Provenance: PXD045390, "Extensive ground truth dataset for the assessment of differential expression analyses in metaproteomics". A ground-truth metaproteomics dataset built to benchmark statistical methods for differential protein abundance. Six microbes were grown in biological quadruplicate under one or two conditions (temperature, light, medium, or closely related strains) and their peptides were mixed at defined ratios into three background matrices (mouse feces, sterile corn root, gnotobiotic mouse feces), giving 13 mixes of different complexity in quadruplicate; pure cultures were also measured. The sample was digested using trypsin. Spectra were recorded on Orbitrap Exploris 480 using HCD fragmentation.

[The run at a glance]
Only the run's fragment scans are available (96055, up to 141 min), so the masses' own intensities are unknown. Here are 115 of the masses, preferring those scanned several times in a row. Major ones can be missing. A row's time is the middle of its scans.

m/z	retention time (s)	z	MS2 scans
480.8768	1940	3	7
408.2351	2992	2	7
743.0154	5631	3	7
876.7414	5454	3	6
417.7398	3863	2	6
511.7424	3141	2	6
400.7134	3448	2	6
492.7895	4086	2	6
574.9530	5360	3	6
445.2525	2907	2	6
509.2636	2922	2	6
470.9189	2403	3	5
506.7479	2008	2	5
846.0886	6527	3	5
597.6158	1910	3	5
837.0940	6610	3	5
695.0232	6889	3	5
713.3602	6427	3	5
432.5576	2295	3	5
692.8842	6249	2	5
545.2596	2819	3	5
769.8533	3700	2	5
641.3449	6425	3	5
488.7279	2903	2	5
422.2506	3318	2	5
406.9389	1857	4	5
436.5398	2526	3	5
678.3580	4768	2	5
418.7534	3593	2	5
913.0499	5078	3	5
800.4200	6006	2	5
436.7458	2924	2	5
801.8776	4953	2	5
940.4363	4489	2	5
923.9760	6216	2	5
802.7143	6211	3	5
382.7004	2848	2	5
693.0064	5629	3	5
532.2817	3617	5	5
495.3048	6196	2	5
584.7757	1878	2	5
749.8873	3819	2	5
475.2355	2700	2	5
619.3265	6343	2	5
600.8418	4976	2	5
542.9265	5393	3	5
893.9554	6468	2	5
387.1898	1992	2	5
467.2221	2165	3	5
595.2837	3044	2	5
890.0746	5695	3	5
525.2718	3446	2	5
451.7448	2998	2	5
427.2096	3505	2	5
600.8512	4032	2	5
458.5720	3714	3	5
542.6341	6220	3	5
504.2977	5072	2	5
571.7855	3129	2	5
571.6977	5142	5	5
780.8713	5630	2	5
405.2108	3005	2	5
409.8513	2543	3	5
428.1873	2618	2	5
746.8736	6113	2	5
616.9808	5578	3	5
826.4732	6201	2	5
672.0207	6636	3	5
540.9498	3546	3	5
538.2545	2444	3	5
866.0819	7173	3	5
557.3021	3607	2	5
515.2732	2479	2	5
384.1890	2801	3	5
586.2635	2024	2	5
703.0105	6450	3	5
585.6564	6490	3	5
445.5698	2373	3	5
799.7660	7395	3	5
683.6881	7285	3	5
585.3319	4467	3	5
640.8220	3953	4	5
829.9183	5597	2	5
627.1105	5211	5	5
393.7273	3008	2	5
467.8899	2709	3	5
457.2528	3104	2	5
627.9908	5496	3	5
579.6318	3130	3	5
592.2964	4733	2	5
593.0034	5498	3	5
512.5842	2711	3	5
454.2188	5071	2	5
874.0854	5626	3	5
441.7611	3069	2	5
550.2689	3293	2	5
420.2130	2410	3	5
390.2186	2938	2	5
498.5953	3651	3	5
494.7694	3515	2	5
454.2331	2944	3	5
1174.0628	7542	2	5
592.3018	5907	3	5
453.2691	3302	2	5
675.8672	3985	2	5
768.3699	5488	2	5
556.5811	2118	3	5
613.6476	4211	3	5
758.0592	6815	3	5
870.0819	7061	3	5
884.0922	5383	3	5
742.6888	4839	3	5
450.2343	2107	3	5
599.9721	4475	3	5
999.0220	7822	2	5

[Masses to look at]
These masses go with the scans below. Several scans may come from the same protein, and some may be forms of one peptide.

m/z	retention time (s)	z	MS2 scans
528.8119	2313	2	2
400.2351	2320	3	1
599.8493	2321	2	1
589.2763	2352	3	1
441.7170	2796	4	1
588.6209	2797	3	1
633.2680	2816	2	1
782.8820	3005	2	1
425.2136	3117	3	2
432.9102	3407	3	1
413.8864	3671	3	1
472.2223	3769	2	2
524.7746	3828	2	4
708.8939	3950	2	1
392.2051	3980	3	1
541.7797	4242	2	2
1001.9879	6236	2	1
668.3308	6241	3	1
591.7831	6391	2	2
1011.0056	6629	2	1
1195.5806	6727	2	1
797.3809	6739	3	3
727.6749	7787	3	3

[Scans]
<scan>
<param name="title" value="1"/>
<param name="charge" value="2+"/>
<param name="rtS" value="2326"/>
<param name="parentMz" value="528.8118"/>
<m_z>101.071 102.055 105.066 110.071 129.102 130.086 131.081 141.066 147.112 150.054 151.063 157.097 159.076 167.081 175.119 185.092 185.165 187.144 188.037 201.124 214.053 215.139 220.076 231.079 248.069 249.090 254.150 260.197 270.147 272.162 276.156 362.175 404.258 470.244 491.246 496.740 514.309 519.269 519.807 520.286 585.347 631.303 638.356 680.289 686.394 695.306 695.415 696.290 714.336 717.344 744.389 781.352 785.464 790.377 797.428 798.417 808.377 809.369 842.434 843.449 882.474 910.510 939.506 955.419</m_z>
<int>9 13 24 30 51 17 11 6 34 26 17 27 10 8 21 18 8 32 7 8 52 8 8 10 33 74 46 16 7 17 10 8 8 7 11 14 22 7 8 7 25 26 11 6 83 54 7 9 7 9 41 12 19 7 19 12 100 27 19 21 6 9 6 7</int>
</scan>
Fragment ions:
147.112 → y1 +K
514.309 → y5
585.347 → y6 +A
686.394 → y7 +T
785.464 → y8 +V
159.076 → b2 +GT
272.162 → b3 +L
910.510 → b10
129.102 → y1-H2O
130.086 → y1-NH3
141.066 → b2-H2O
254.150 → b3-H2O
131.081 → a2
519.807 → parent-H2O++
Peptide call: GTLVTAGGRPK
Confidence: 99%
Protein: Formamidopyrimidine-DNA glycosylase (mutM, Q1MMD9, Rhizobium johnstonii)

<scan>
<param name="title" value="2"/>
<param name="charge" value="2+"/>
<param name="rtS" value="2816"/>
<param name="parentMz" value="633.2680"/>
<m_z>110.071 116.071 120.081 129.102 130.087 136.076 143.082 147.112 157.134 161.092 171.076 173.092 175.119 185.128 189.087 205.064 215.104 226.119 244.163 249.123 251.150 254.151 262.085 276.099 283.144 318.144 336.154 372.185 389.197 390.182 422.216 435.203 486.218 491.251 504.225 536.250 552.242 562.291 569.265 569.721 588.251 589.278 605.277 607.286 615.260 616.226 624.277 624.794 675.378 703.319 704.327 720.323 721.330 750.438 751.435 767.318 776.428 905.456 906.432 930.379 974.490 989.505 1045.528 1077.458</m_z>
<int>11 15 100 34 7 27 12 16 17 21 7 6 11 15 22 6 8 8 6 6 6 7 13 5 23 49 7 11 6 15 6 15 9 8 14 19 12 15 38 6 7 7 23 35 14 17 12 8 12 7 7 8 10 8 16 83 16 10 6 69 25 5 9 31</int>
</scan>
Fragment ions:
147.112 → y1 +K
435.203 → y3 +C[Carbamidomethyl]Q
536.250 → y4 +T
607.286 → y5 +A
767.318 → y6 +C[Carbamidomethyl]
930.379 → y7 +Y
1077.458 → y8 +F
189.087 → b2 +ST
336.154 → b3 +F
129.102 → y1-H2O
130.087 → y1-NH3
589.278 → y5-H2O
171.076 → b2-H2O
318.144 → b3-H2O
161.092 → a2
173.092 → internal AT
249.123 → internal TF
262.085 → internal TC[Carbamidomethyl]
120.081 → immonium F
136.076 → immonium Y
Peptide call: STFYC[Carbamidomethyl]ATC[Carbamidomethyl]QK
Confidence: 99%
Protein: Formamidopyrimidine-DNA glycosylase (mutM, Q1MMD9, Rhizobium johnstonii)

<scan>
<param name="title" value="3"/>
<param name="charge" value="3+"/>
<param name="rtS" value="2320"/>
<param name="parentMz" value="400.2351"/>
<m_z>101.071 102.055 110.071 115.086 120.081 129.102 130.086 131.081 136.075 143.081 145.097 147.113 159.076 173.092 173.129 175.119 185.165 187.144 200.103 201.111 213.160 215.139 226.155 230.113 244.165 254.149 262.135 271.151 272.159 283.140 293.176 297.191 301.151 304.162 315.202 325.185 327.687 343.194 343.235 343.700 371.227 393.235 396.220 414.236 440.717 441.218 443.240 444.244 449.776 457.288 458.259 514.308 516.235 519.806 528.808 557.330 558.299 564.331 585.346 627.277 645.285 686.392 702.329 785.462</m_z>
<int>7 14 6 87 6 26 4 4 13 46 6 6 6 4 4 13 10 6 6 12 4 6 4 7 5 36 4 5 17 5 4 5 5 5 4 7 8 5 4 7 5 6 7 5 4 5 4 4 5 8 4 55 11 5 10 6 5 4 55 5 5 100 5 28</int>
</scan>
Against scan 1, the neutral mass is about 142.07 Da heavier. Recurring here: that scan's y1, y5, y6, y7 and y8. Shifted by that mass: that scan's b2 to 301.151 (b4 here), b3 to 414.236 (b5 here).
Fragment ions:
147.113 → y1 +K
244.165 → y2 +P
457.288 → y4 +GR
514.308 → y5 +G
585.346 → y6 +A
293.176 → y6++
686.392 → y7 +T
343.700 → y7++
785.462 → y8 +V
393.235 → y8++
449.776 → y9++ +L
528.808 → y11++ +GT
564.331 → y12++ +A
143.081 → b2 +AA
200.103 → b3 +G
301.151 → b4 +T
414.236 → b5 +L
129.102 → y1-H2O
130.086 → y1-NH3
226.155 → y2-H2O
519.806 → y11-H2O++
283.140 → b4-H2O
396.220 → b5-H2O
115.086 → a2
131.081 → internal GT-CO
145.097 → internal TA-CO
159.076 → internal GT
173.092 → internal TA
185.165 → internal LV-CO
187.144 → internal TL-CO
213.160 → internal LV
215.139 → internal TL
230.113 → internal AGT
254.149 → internal GTL-H2O
271.151 → internal GGR
272.159 → internal GTL
343.194 → internal AGTL
371.227 → internal GTLV
Peptide call: AAGTLVTAGGRPK
Confidence: 99%
Protein: Formamidopyrimidine-DNA glycosylase (mutM, Q1MMD9, Rhizobium johnstonii)

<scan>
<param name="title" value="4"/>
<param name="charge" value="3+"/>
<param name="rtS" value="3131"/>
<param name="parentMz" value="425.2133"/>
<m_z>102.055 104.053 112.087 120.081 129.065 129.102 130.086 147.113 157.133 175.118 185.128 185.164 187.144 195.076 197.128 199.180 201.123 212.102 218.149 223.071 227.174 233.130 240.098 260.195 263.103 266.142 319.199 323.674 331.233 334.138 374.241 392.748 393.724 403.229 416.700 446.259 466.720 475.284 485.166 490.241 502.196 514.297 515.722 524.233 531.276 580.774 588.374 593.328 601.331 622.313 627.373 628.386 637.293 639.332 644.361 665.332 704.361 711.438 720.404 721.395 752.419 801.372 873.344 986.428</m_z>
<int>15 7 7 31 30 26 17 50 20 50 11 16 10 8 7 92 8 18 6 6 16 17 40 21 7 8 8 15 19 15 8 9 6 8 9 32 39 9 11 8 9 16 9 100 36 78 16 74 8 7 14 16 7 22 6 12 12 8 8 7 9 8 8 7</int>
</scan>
Fragment ions:
175.118 → y1 +R
490.241 → y3 +WE
323.674 → y4++ +R
466.720 → y7++ +NGD
524.233 → y8++ +D
580.774 → y9++ +L
227.174 → b2 +LL
515.722 → y8-NH3++
199.180 → a2
102.055 → immonium E
112.087 → immonium R-NH3
Peptide call: LLDNGDRWER
Confidence: 99%
Protein: NADH-quinone oxidoreductase subunit I (nuoI, Q1MIK6, Rhizobium johnstonii)

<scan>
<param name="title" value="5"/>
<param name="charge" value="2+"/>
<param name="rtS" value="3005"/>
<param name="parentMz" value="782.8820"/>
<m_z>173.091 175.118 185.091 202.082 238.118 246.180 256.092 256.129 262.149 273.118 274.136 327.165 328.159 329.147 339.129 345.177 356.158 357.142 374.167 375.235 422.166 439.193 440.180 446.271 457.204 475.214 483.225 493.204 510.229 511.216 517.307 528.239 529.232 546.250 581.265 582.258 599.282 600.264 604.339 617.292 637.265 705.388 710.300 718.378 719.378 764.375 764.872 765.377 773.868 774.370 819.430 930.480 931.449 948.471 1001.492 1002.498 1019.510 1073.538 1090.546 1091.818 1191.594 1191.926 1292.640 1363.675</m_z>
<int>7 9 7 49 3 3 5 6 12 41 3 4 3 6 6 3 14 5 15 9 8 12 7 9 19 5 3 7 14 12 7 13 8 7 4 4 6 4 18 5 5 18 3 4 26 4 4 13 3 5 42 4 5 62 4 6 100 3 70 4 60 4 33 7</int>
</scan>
Fragment ions:
175.118 → y1 +R
262.149 → y2 +S
375.235 → y3 +L
446.271 → y4 +A
517.307 → y5 +A
604.339 → y6 +S
705.388 → y7 +T
819.430 → y8 +N
948.471 → y9 +E
1019.510 → y10 +A
1090.546 → y11 +A
1191.594 → y12 +T
1292.640 → y13 +T
1363.675 → y14 +A
202.082 → b2 +SN
273.118 → b3 +A
374.167 → b4 +T
475.214 → b5 +T
546.250 → b6 +A
617.292 → b7 +A
931.449 → y9-NH3
1001.492 → y10-H2O
256.092 → b3-NH3
356.158 → b4-H2O
357.142 → b4-NH3
457.204 → b5-H2O
528.239 → b6-H2O
599.282 → b7-H2O
600.264 → b7-NH3
773.868 → parent-H2O++
774.370 → parent-NH3++
173.091 → internal AT
256.129 → internal ATT-H2O
274.136 → internal ATT
345.177 → internal ATTA
Peptide call: SNATTAAENTSAALSR
Confidence: 99%
Protein: Flagellar hook-associated protein 1 (flgK1, Q1MLD0, Rhizobium johnstonii)

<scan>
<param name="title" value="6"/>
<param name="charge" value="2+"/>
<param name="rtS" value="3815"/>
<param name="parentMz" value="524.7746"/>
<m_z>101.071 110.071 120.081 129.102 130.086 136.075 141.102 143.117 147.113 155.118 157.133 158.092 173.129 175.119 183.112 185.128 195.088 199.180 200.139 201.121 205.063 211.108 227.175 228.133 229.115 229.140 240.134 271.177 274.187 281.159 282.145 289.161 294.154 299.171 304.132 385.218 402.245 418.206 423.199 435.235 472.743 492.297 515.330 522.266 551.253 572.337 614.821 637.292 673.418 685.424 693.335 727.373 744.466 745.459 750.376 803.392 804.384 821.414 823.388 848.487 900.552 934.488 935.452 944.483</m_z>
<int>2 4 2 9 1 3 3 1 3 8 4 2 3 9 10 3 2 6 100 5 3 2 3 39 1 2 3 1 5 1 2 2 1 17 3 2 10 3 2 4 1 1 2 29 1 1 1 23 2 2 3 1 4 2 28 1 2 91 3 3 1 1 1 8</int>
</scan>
Fragment ions:
175.119 → y1 +R
435.235 → y3 +PY
522.266 → y4 +S
637.292 → y5 +D
750.376 → y6 +I
821.414 → y7 +A
228.133 → b2 +NI
299.171 → b3 +A
158.092 → y1-NH3
418.206 → y3-NH3
804.384 → y7-NH3
211.108 → b2-NH3
281.159 → b3-H2O
282.145 → b3-NH3
200.139 → a2
271.177 → a3
157.133 → internal IA-CO
185.128 → internal IA
136.075 → immonium Y
229.140 → b2 isotope
Peptide call: NIAIDSPYR
Confidence: 99%
Protein: NADH-quinone oxidoreductase subunit I (nuoI, Q1MIK6, Rhizobium johnstonii)

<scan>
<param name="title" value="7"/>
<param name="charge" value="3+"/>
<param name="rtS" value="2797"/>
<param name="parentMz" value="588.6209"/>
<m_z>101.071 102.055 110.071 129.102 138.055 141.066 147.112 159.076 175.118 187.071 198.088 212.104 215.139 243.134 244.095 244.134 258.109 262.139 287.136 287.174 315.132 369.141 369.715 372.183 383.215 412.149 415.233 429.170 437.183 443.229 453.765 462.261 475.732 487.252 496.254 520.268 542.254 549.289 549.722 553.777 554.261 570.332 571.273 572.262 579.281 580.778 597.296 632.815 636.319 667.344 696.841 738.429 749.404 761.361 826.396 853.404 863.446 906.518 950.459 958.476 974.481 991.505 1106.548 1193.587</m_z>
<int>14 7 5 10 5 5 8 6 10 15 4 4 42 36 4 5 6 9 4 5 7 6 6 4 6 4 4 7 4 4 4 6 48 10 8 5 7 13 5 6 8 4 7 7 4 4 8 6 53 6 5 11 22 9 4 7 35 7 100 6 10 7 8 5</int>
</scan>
Fragment ions:
175.118 → y1 +R
383.215 → y3 +HA
520.268 → y4 +H
667.344 → y5 +F
853.404 → y7 +GE
950.459 → y8 +P
475.732 → y8++
1106.548 → y10 +GV
553.777 → y10++
1193.587 → y11 +S
597.296 → y11++
632.815 → y12++ +A
696.841 → y14++ +GA
761.361 → y15++ +E
243.134 → b2 +IE
372.183 → b3 +E
571.273 → b6 +GAA
215.139 → a2
141.066 → internal AS-H2O
159.076 → internal AS
258.109 → internal EGA
287.136 → internal GAAS
102.055 → immonium E
110.071 → immonium H
Peptide call: IEEGAASGVPGEFHHAR
Confidence: 99%
Protein: Formamidopyrimidine-DNA glycosylase (mutM, Q1MMD9, Rhizobium johnstonii)
Looks chimeric with: ADQNLSSSLDK (2+), giving y1 147.112, b2 187.071, y2 262.139, b3 315.132, b4 429.170, b5 542.254, y5 549.289, y6 636.319, y7 749.404, y8 863.446, y9 991.505

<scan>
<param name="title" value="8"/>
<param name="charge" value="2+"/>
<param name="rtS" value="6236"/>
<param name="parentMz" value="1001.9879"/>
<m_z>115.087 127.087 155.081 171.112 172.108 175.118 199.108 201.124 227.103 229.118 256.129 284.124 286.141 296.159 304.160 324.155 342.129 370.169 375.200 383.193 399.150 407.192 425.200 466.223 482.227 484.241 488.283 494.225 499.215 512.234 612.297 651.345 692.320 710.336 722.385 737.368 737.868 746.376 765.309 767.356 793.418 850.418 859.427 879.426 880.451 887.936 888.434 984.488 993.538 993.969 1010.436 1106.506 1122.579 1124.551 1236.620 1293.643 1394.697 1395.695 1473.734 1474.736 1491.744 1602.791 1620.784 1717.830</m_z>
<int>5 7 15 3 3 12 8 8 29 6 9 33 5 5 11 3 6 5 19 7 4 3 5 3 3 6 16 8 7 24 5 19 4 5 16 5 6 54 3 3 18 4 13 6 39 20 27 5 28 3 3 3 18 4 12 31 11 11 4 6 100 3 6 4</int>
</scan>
Fragment ions:
175.118 → y1 +R
304.160 → y2 +E
375.200 → y3 +A
488.283 → y4 +L
651.345 → y5 +Y
722.385 → y6 +A
793.418 → y7 +A
880.451 → y8 +S
993.538 → y9 +L
1122.579 → y10 +E
1236.620 → y11 +N
1293.643 → y12 +G
1394.697 → y13 +T
1491.744 → y14 +P
746.376 → y14++
1620.784 → y15 +E
1717.830 → y16 +P
859.427 → y16++
887.936 → y17++ +G
229.118 → b2 +DL
286.141 → b3 +G
383.193 → b4 +P
512.234 → b5 +E
710.336 → b7 +PT
767.356 → b8 +G
1010.436 → b10 +NE
1473.734 → y14-H2O
737.368 → y14-H2O++
737.868 → y14-NH3++
1602.791 → y15-H2O
850.418 → y16-H2O++
879.426 → y17-NH3++
494.225 → b5-H2O
692.320 → b7-H2O
1106.506 → b11-NH3
201.124 → a2
484.241 → a5
127.087 → internal GP-CO
155.081 → internal GP
171.112 → internal LG
199.108 → internal PT
227.103 → internal PE
256.129 → internal PTG
284.124 → internal GPE
324.155 → internal PEP
425.200 → internal PEPT
482.227 → internal PEPTG
499.215 → internal PTGNE
612.297 → internal PTGNEL
888.434 → y17++ isotope
1395.695 → y13 isotope
1474.736 → y14-H2O isotope
Peptide call: DLGPEPTGNELSAAYLAER
Confidence: 99%
Protein: Formamidopyrimidine-DNA glycosylase (mutM, Q1MMD9, Rhizobium johnstonii)

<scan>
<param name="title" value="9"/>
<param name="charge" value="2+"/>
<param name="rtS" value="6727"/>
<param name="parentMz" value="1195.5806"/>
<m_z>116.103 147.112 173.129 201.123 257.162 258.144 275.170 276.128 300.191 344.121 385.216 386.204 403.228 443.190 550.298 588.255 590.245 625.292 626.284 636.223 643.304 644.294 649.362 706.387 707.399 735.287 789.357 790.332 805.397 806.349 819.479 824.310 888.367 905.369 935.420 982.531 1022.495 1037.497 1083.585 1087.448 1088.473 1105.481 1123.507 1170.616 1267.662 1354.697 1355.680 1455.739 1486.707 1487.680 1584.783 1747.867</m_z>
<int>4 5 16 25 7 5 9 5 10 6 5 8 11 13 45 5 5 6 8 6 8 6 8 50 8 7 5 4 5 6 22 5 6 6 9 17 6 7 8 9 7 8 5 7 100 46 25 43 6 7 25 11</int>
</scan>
Fragment ions:
147.112 → y1 +K
275.170 → y2 +Q
403.228 → y3 +Q
550.298 → y4 +F
649.362 → y5 +V
706.387 → y6 +G
819.479 → y7 +L
982.531 → y8 +Y
1083.585 → y9 +T
1170.616 → y10 +S
1267.662 → y11 +P
1354.697 → y12 +S
1455.739 → y13 +T
1584.783 → y14 +E
1747.867 → y15 +Y
201.123 → b2 +SI
300.191 → b3 +V
643.304 → b7
935.420 → b9 +YE
257.162 → y2-H2O
258.144 → y2-NH3
385.216 → y3-H2O
386.204 → y3-NH3
625.292 → b7-H2O
626.284 → b7-NH3
1105.481 → b11-H2O
173.129 → a2
344.121 → internal GGND
Peptide call: SIVGGNDYETSPSTYLGVFQQK
Confidence: 99%
Protein: Flagellar hook-associated protein 1 (flgK1, Q1MLD0, Rhizobium johnstonii)

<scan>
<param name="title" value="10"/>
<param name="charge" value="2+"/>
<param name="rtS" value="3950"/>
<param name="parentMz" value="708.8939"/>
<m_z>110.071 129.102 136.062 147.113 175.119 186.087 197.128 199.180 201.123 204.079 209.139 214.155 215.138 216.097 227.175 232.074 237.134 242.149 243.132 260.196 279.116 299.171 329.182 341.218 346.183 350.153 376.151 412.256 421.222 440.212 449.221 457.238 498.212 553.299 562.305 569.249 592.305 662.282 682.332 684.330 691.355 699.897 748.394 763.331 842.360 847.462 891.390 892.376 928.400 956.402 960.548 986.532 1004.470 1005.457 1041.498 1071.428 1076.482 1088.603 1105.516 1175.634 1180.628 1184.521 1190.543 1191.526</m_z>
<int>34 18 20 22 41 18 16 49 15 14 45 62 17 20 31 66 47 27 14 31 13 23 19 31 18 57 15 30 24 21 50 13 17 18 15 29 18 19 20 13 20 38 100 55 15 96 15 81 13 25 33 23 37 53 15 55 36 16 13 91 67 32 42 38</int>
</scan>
Fragment ions:
175.119 → y1 +R
592.305 → y5
748.394 → y7 +GV
847.462 → y8 +V
960.548 → y9 +I
1088.603 → y10 +Q
1175.634 → y11 +S
242.149 → b2 +QI
329.182 → b3 +S
457.238 → b4 +Q
440.212 → b4-NH3
553.299 → b5-NH3
214.155 → a2
341.218 → internal QIV
Peptide call: QISQIVGVNTTTR
Confidence: 99%
Protein: Flagellar hook-associated protein 1 (flgK1, Q1MLD0, Rhizobium johnstonii)
Looks chimeric with: AC[Carbamidomethyl]IDNC[Carbamidomethyl]LAC[Carbamidomethyl]YR (2+), giving b2 232.074, y3 498.212, y4 569.249, y5 682.332, y6 842.360, y7 956.402, y8 1071.428, y9 1184.521

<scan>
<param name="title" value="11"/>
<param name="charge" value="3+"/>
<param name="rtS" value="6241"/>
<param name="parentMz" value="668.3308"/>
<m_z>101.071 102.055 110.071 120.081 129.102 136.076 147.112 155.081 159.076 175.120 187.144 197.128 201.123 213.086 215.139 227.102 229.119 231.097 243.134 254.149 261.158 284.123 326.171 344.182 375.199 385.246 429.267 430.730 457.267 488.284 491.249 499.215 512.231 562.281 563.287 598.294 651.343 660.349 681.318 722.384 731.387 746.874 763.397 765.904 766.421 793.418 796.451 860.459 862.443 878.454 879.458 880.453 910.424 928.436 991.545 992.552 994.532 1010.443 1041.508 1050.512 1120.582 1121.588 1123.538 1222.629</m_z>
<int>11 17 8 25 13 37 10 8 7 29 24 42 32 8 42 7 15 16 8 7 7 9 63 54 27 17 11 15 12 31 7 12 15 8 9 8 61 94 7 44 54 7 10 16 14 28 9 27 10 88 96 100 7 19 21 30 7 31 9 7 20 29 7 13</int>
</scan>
The same neutral mass as scan 8, at another charge and at about the same time. Recurring here: that scan's b10, y1, y3, y4, y5, y6, y7 and y8.
Fragment ions:
175.120 → y1 +R
375.199 → y3 +AE
488.284 → y4 +L
651.343 → y5 +Y
722.384 → y6 +A
793.418 → y7 +A
880.453 → y8 +S
229.119 → b2 +DL
512.231 → b5 +GPE
1010.443 → b10
1123.538 → b11 +L
862.443 → y8-H2O
201.123 → a2
284.123 → internal GPE
499.215 → internal PTGNE
102.055 → immonium E
136.076 → immonium Y
Peptide call: DLGPEPTGNELSAAYLAER
Confidence: 98%
Protein: Formamidopyrimidine-DNA glycosylase (mutM, Q1MMD9, Rhizobium johnstonii)

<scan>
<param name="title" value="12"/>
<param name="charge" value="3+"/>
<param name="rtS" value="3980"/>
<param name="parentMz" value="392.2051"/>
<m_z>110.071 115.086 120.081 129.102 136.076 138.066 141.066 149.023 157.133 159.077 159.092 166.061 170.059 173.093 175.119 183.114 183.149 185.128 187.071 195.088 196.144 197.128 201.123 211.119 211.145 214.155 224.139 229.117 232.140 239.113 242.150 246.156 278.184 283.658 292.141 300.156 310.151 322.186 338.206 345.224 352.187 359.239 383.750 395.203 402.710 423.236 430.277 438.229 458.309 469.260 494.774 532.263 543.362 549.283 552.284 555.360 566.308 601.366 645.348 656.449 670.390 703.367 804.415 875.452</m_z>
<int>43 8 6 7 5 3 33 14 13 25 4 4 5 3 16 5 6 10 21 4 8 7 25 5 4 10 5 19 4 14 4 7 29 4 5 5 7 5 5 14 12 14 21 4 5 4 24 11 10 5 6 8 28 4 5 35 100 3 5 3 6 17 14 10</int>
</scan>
Fragment ions:
175.119 → y1 +R
322.186 → y2 +F
469.260 → y3 +F
566.308 → y4 +P
283.658 → y4++
703.367 → y5 +H
352.187 → y5++
804.415 → y6 +T
402.710 → y6++
875.452 → y7 +A
438.229 → y7++
494.774 → y8++ +L
552.284 → y9++ +D
187.071 → b2 +AD
300.156 → b3 +L
549.283 → y4-NH3
159.077 → a2
157.133 → internal LA-CO
173.093 → internal AT
185.128 → internal LA
201.123 → internal DL-CO
211.119 → internal TH-CO
229.117 → internal DL
239.113 → internal TH
292.141 → internal ATH-H2O
310.151 → internal ATH
423.236 → internal LATH
110.071 → immonium H
120.081 → immonium F
Peptide call: ADLATHPFFR
Confidence: 99%
Protein: Formamidopyrimidine-DNA glycosylase (mutM, Q1MMD9, Rhizobium johnstonii)

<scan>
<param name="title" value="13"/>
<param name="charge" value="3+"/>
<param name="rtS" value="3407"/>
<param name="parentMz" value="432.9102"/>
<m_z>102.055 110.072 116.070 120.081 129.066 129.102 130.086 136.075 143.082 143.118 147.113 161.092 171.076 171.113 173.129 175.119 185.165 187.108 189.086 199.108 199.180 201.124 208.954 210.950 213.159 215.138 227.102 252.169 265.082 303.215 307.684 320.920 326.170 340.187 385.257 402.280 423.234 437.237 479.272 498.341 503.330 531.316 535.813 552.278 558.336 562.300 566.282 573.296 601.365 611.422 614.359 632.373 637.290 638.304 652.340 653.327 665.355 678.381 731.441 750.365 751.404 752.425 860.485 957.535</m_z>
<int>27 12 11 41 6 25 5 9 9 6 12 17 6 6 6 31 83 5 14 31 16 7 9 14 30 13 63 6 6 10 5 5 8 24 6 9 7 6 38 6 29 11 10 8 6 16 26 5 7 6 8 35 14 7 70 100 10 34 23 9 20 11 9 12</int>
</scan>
Fragment ions:
175.119 → y1 +R
303.215 → y2 +K
402.280 → y3 +V
503.330 → y4 +T
252.169 → y4++
632.373 → y5 +E
731.441 → y6 +V
860.485 → y7 +E
957.535 → y8 +P
479.272 → y8++
535.813 → y9++ +L
227.102 → b2 +PE
340.187 → b3 +L
437.237 → b4 +P
566.282 → b5 +E
665.355 → b6 +V
385.257 → y3-NH3
614.359 → y5-H2O
307.684 → y5-H2O++
199.108 → a2
326.170 → internal PEV
102.055 → immonium E
Peptide call: PELPEVETVKR
Confidence: 99%
Protein: Formamidopyrimidine-DNA glycosylase (mutM, Q1MMD9, Rhizobium johnstonii)

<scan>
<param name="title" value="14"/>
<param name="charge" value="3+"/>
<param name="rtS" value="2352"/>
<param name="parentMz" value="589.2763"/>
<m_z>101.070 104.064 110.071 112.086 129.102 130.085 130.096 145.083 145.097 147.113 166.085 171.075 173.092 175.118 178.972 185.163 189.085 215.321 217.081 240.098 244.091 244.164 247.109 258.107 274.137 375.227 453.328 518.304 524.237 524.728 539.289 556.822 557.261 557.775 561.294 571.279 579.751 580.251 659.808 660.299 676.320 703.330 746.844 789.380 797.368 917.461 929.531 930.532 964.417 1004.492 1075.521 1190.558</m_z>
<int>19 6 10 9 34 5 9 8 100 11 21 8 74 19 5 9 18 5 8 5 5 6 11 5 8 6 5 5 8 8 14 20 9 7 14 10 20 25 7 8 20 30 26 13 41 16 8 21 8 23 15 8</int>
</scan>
Fragment ions:
147.113 → y1 +K
561.294 → y4 +ERE
676.320 → y5 +D
917.461 → y8 +GAL
1004.492 → y9 +S
1075.521 → y10 +A
1190.558 → y11 +D
659.808 → y13++ +GA
703.330 → y14++ +S
746.844 → y15++ +S
797.368 → y16++ +T
173.092 → b2 +TA
274.137 → b3 +T
129.102 → y1-H2O
130.085 → y1-NH3
145.097 → a2
171.075 → internal TS-H2O
189.085 → internal TS
244.091 → internal GAD
258.107 → internal ADA
112.086 → immonium R-NH3
Peptide call: TATSSGADASGALDEREK
Confidence: 99%
Protein: Flagellar hook-associated protein 1 (flgK1, Q1MLD0, Rhizobium johnstonii)

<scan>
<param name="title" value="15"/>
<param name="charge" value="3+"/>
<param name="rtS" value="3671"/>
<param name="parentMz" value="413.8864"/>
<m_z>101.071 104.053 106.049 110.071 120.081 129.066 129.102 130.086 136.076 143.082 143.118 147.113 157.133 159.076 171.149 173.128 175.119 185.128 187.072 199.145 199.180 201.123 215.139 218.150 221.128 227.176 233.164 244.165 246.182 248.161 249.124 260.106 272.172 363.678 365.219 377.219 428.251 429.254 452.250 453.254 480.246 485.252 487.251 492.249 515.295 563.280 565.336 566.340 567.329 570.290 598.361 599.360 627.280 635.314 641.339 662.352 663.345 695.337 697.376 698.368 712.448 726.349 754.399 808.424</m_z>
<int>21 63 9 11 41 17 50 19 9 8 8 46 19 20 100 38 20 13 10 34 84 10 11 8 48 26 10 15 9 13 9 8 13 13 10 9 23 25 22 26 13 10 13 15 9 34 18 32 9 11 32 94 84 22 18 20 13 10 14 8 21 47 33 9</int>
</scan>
Fragment ions:
147.113 → y1 +K
246.182 → y2 +V
377.219 → y3 +M
492.249 → y4 +D
201.123 → b2 +TV
635.314 → b5 +RYD
129.102 → y1-H2O
130.086 → y1-NH3
173.128 → a2
104.053 → immonium M
136.076 → immonium Y
Peptide call: TVRYDIDMVK
Confidence: 99%
Protein: NADH-quinone oxidoreductase subunit I (nuoI, Q1MIK6, Rhizobium johnstonii)

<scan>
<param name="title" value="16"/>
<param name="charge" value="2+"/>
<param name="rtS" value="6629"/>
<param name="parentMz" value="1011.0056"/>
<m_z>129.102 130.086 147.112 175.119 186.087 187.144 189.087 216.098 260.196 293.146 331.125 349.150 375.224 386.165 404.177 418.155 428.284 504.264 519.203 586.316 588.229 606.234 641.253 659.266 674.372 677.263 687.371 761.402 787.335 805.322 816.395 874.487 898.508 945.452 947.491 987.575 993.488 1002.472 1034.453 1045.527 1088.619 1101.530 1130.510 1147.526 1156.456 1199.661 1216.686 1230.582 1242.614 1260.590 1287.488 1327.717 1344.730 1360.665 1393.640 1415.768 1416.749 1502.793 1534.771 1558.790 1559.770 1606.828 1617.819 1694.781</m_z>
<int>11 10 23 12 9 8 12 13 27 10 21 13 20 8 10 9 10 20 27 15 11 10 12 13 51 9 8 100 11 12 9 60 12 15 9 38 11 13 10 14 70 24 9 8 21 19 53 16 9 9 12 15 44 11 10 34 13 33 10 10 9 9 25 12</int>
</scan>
Fragment ions:
147.112 → y1 +K
260.196 → y2 +L
375.224 → y3 +D
504.264 → y4 +E
674.372 → y6 +GL
761.402 → y7 +S
874.487 → y8 +L
987.575 → y9 +L
1088.619 → y10 +T
1216.686 → y11 +Q
1344.730 → y12 +Q
1415.768 → y13 +A
1502.793 → y14 +S
1617.819 → y15 +D
189.087 → b2 +TS
404.177 → b4 +SQ
519.203 → b5 +D
606.234 → b6 +S
677.263 → b7 +A
805.322 → b8 +Q
1034.453 → b10 +QT
1147.526 → b11 +L
1260.590 → b12 +L
129.102 → y1-H2O
130.086 → y1-NH3
1199.661 → y11-NH3
1327.717 → y12-NH3
386.165 → b4-H2O
588.229 → b6-H2O
659.266 → b7-H2O
1130.510 → b11-NH3
216.098 → internal SQ
331.125 → internal SQD
418.155 → internal SSQD
Peptide call: TSSQDSAQQTLLSGLEDLK
Confidence: 99%
Protein: Flagellar hook-associated protein 1 (flgK1, Q1MLD0, Rhizobium johnstonii)

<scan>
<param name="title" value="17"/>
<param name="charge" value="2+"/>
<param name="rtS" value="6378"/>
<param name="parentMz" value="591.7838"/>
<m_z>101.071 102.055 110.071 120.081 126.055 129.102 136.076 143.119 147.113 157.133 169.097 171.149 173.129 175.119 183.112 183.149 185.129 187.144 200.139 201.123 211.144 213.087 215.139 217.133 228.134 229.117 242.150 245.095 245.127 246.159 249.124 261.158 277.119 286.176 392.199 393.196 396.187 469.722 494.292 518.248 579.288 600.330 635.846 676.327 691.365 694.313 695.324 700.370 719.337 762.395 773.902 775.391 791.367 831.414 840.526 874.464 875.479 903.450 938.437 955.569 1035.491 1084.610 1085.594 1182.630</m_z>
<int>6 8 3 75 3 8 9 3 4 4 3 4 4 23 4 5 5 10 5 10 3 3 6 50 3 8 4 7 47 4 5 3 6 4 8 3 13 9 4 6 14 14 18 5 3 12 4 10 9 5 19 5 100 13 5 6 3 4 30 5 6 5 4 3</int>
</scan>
Fragment ions:
175.119 → y1 +R
579.288 → y5
694.313 → y6 +D
791.367 → y7 +P
396.187 → y7++
938.437 → y8 +F
469.722 → y8++
1035.491 → y9 +P
518.248 → y9++
245.127 → b2 +FP
392.199 → b3 +F
217.133 → a2
213.087 → internal PD
120.081 → immonium F
Peptide call: FPFPDAFADR
Confidence: 99%
Protein: Formamidopyrimidine-DNA glycosylase (mutM, Q1MMD9, Rhizobium johnstonii)

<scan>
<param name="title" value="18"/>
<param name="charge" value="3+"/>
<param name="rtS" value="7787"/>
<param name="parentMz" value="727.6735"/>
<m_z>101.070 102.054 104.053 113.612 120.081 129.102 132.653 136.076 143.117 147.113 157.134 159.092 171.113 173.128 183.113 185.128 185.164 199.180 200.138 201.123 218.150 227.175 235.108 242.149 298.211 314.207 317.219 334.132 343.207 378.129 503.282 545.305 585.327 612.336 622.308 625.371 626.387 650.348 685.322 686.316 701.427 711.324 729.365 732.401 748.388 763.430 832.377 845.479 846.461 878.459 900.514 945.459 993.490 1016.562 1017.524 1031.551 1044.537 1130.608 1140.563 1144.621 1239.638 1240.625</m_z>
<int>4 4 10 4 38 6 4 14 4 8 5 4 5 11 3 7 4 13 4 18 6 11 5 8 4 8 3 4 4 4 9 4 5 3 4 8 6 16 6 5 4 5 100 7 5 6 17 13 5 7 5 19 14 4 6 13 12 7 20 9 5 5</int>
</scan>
Fragment ions: none made
Peptide call: none found

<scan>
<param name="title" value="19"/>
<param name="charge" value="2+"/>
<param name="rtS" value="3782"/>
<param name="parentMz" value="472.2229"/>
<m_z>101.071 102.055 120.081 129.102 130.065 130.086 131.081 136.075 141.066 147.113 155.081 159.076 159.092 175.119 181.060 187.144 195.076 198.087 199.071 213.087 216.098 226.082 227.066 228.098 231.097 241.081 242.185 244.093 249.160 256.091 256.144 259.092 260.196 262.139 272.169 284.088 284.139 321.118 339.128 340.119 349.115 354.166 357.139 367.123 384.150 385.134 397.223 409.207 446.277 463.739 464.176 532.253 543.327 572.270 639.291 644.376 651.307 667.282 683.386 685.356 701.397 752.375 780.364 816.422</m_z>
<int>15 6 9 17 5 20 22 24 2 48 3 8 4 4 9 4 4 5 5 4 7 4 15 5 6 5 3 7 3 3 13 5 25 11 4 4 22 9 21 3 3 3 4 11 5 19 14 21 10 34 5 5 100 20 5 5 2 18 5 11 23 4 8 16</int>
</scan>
Fragment ions:
147.113 → y1 +K
262.139 → y2 +D
409.207 → y3 +F
572.270 → y4 +Y
685.356 → y5 +L
259.092 → b2 +EE
129.102 → y1-H2O
130.086 → y1-NH3
241.081 → b2-H2O
354.166 → b3-H2O
102.055 → a1
231.097 → a2
120.081 → immonium F
136.075 → immonium Y
Peptide call: EELYFDK
Confidence: 99%
Protein: NADH-quinone oxidoreductase subunit I (nuoI, Q1MIK6, Rhizobium johnstonii)
Looks chimeric with: QDGTPWLK (2+), giving b2 244.093, y2 260.196, y3 446.277, y4 543.327, y5 644.376, y6 701.397, y7 816.422

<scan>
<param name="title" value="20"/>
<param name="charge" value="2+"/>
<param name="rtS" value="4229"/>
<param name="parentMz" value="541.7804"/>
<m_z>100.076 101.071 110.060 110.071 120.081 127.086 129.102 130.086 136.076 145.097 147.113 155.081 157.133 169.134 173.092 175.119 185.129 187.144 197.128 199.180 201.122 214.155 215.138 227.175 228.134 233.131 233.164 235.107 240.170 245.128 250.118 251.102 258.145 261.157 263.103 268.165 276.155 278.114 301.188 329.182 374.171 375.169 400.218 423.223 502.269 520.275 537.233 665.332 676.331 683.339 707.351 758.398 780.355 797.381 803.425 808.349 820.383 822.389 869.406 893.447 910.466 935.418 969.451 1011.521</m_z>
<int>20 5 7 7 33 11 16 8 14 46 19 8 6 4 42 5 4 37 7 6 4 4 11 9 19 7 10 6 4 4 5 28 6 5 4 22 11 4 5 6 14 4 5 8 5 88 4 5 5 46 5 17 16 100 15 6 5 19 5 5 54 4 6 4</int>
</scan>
Fragment ions:
147.113 → y1 +K
276.155 → y2 +E
423.223 → y3 +F
520.275 → y4 +P
683.339 → y5 +Y
797.381 → y6 +N
910.466 → y7 +I
1011.521 → y8 +T
173.092 → b2 +AT
400.218 → b4 +IN
129.102 → y1-H2O
130.086 → y1-NH3
258.145 → y2-H2O
502.269 → y4-H2O
665.332 → y5-H2O
780.355 → y6-NH3
893.447 → y7-NH3
155.081 → b2-H2O
268.165 → b3-H2O
145.097 → a2
187.144 → internal TI-CO
197.128 → internal TI-H2O
215.138 → internal TI
228.134 → internal IN
245.128 → internal PF
250.118 → internal NY-CO
278.114 → internal NY
329.182 → internal TIN
374.171 → internal PFE
375.169 → internal NYP
537.233 → internal YPFE
120.081 → immonium F
136.076 → immonium Y
Peptide call: ATINYPFEK
Confidence: 99%
Protein: NADH-quinone oxidoreductase subunit I (nuoI, Q1MIK6, Rhizobium johnstonii)

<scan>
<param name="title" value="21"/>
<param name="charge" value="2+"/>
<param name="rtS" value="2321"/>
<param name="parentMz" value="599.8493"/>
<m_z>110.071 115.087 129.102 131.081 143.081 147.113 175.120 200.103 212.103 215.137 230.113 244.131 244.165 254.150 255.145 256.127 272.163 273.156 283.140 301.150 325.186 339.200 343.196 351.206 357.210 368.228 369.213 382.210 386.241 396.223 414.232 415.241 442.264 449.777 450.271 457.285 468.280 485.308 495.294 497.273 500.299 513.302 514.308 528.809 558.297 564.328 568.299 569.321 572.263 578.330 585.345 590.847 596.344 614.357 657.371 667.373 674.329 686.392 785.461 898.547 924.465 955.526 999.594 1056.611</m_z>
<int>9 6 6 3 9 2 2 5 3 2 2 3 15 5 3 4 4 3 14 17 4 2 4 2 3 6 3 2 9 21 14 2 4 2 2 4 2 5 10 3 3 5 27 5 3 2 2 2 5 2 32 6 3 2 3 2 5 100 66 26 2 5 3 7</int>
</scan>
The same neutral mass as scan 3, in a different charge state and at about the same time. Recurring here: that scan's y4, y5, y6, y7, y8, y9++, y11++ and y12++.
Fragment ions:
147.113 → y1 +K
244.165 → y2 +P
457.285 → y4 +GR
514.308 → y5 +G
585.345 → y6 +A
686.392 → y7 +T
785.461 → y8 +V
898.547 → y9 +L
449.777 → y9++
999.594 → y10 +T
500.299 → y10++
1056.611 → y11 +G
528.809 → y11++
564.328 → y12++ +A
143.081 → b2 +AA
200.103 → b3 +G
301.150 → b4 +T
414.232 → b5 +L
513.302 → b6 +V
614.357 → b7 +T
955.526 → b11
129.102 → y1-H2O
283.140 → b4-H2O
396.223 → b5-H2O
495.294 → b6-H2O
596.344 → b7-H2O
667.373 → b8-H2O
115.087 → a2
273.156 → a4
386.241 → a5
485.308 → a6
590.847 → parent-H2O++
212.103 → internal AGT-H2O
215.137 → internal TL
230.113 → internal AGT
343.196 → internal AGTL
Peptide call: AAGTLVTAGGRPK
Confidence: 99%
Protein: Formamidopyrimidine-DNA glycosylase (mutM, Q1MMD9, Rhizobium johnstonii)

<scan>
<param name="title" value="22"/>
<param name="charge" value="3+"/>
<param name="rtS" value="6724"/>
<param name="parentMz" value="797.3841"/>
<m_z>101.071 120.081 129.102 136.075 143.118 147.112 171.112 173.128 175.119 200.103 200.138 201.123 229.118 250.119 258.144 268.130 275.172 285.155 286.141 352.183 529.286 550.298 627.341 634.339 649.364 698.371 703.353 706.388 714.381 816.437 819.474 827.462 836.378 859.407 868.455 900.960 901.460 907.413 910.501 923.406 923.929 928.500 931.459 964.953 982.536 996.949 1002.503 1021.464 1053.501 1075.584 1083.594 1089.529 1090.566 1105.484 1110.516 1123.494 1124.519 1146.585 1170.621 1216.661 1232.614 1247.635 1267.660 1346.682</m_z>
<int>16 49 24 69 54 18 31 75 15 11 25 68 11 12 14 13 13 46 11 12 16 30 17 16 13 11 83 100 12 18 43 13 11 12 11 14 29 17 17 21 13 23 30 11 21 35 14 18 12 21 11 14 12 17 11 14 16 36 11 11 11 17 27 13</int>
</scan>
Same neutral mass as scan 9, at another charge and at about the same time. Recurring here: that scan's y4, y5, y6, y7, y8, y9, y10 and y11.
Fragment ions:
147.112 → y1 +K
275.172 → y2 +Q
550.298 → y4 +FQ
649.364 → y5 +V
706.388 → y6 +G
819.474 → y7 +L
982.536 → y8 +Y
1083.594 → y9 +T
1170.621 → y10 +S
1267.660 → y11 +P
634.339 → y11++
201.123 → b2 +SI
1123.494 → b11
129.102 → y1-H2O
258.144 → y2-NH3
1105.484 → b11-H2O
173.128 → a2
143.118 → internal LG-CO
171.112 → internal LG
268.130 → internal TSP-H2O
286.141 → internal TSP
101.071 → immonium Q
120.081 → immonium F
136.075 → immonium Y
Peptide call: SIVGGNDYETSPSTYLGVFQQK
Confidence: 99%
Protein: Flagellar hook-associated protein 1 (flgK1, Q1MLD0, Rhizobium johnstonii)

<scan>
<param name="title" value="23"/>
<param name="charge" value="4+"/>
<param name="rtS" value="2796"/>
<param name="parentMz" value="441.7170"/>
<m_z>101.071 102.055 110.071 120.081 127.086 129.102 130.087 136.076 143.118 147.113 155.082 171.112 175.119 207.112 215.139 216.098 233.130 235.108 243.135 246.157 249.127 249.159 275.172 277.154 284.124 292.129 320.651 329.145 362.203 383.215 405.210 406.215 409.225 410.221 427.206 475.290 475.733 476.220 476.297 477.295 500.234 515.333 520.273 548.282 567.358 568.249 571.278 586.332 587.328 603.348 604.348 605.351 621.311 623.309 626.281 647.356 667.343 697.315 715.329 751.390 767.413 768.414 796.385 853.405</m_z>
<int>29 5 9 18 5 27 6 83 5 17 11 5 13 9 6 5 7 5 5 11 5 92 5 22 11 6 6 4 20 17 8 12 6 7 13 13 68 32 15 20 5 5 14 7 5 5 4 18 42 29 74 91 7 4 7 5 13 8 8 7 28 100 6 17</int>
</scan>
Same neutral mass as scan 7, in a different charge state and at about the same time. The peaks in common include scan 7's b2, b6, y1, y3, y4, y5, y7 and y8++.
Fragment ions:
175.119 → y1 +R
246.157 → y2 +A
383.215 → y3 +H
520.273 → y4 +H
667.343 → y5 +F
796.385 → y6 +E
853.405 → y7 +G
427.206 → y7++
475.733 → y8++ +P
243.135 → b2 +IE
500.234 → b5 +EGA
571.278 → b6 +A
715.329 → b8 +SG
697.315 → b8-H2O
215.139 → a2
216.098 → internal ASG
284.124 → internal PGE
329.145 → internal EGAA
568.249 → internal PGEFH
102.055 → immonium E
110.071 → immonium H
120.081 → immonium F
Peptide call: IEEGAASGVPGEFHHAR
Confidence: 98%
Protein: Formamidopyrimidine-DNA glycosylase (mutM, Q1MMD9, Rhizobium johnstonii)
Looks chimeric with: LYQLSQK (2+), giving y1 147.113, y2 275.172, b2 277.154, y3 362.203, b3 405.210, y4 475.290, y5 603.348

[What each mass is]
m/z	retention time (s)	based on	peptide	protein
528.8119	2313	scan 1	GTLVTAGGRPK	mutM
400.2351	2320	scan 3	AAGTLVTAGGRPK	mutM
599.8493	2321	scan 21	AAGTLVTAGGRPK	mutM
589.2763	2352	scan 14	TATSSGADASGALDEREK	flgK1
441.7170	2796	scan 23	IEEGAASGVPGEFHHAR	mutM
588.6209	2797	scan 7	IEEGAASGVPGEFHHAR	mutM
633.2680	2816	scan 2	STFYC[Carbamidomethyl]ATC[Carbamidomethyl]QK	mutM
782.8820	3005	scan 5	SNATTAAENTSAALSR	flgK1
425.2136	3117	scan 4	LLDNGDRWER	nuoI
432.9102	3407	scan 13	PELPEVETVKR	mutM
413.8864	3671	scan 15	TVRYDIDMVK	nuoI
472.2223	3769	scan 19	EELYFDK	nuoI
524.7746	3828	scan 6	NIAIDSPYR	nuoI
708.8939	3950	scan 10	QISQIVGVNTTTR	flgK1
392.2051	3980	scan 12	ADLATHPFFR	mutM
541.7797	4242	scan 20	ATINYPFEK	nuoI
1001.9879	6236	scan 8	DLGPEPTGNELSAAYLAER	mutM
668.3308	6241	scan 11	DLGPEPTGNELSAAYLAER	mutM
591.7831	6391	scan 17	FPFPDAFADR	mutM
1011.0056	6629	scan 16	TSSQDSAQQTLLSGLEDLK	flgK1
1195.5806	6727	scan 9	SIVGGNDYETSPSTYLGVFQQK	flgK1
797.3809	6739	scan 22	SIVGGNDYETSPSTYLGVFQQK	flgK1
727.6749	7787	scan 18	no label	-

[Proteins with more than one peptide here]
- Scans 1, 2, 3, 7, 8, 11, 12, 13, 17, 21 and 23: 8 peptides of Formamidopyrimidine-DNA glycosylase (mutM, Q1MMD9, Rhizobium johnstonii). These scans cover residues 2-12, 35-44, 82-98, 137-165, 205-217 and 287-296 of its 296 residues.
- Scans 4, 6, 15, 19 and 20: 5 peptides of NADH-quinone oxidoreductase subunit I (nuoI, Q1MIK6, Rhizobium johnstonii). These scans cover residues 32-40, 93-102, 132-138, 141-150 and 155-163 of its 163 residues.
- Scans 5, 9, 10, 14, 16 and 22: 5 peptides of Flagellar hook-associated protein 1 (flgK1, Q1MLD0, Rhizobium johnstonii). These scans cover residues 70-110, 179-196, 200-212 and 431-446 of its 495 residues.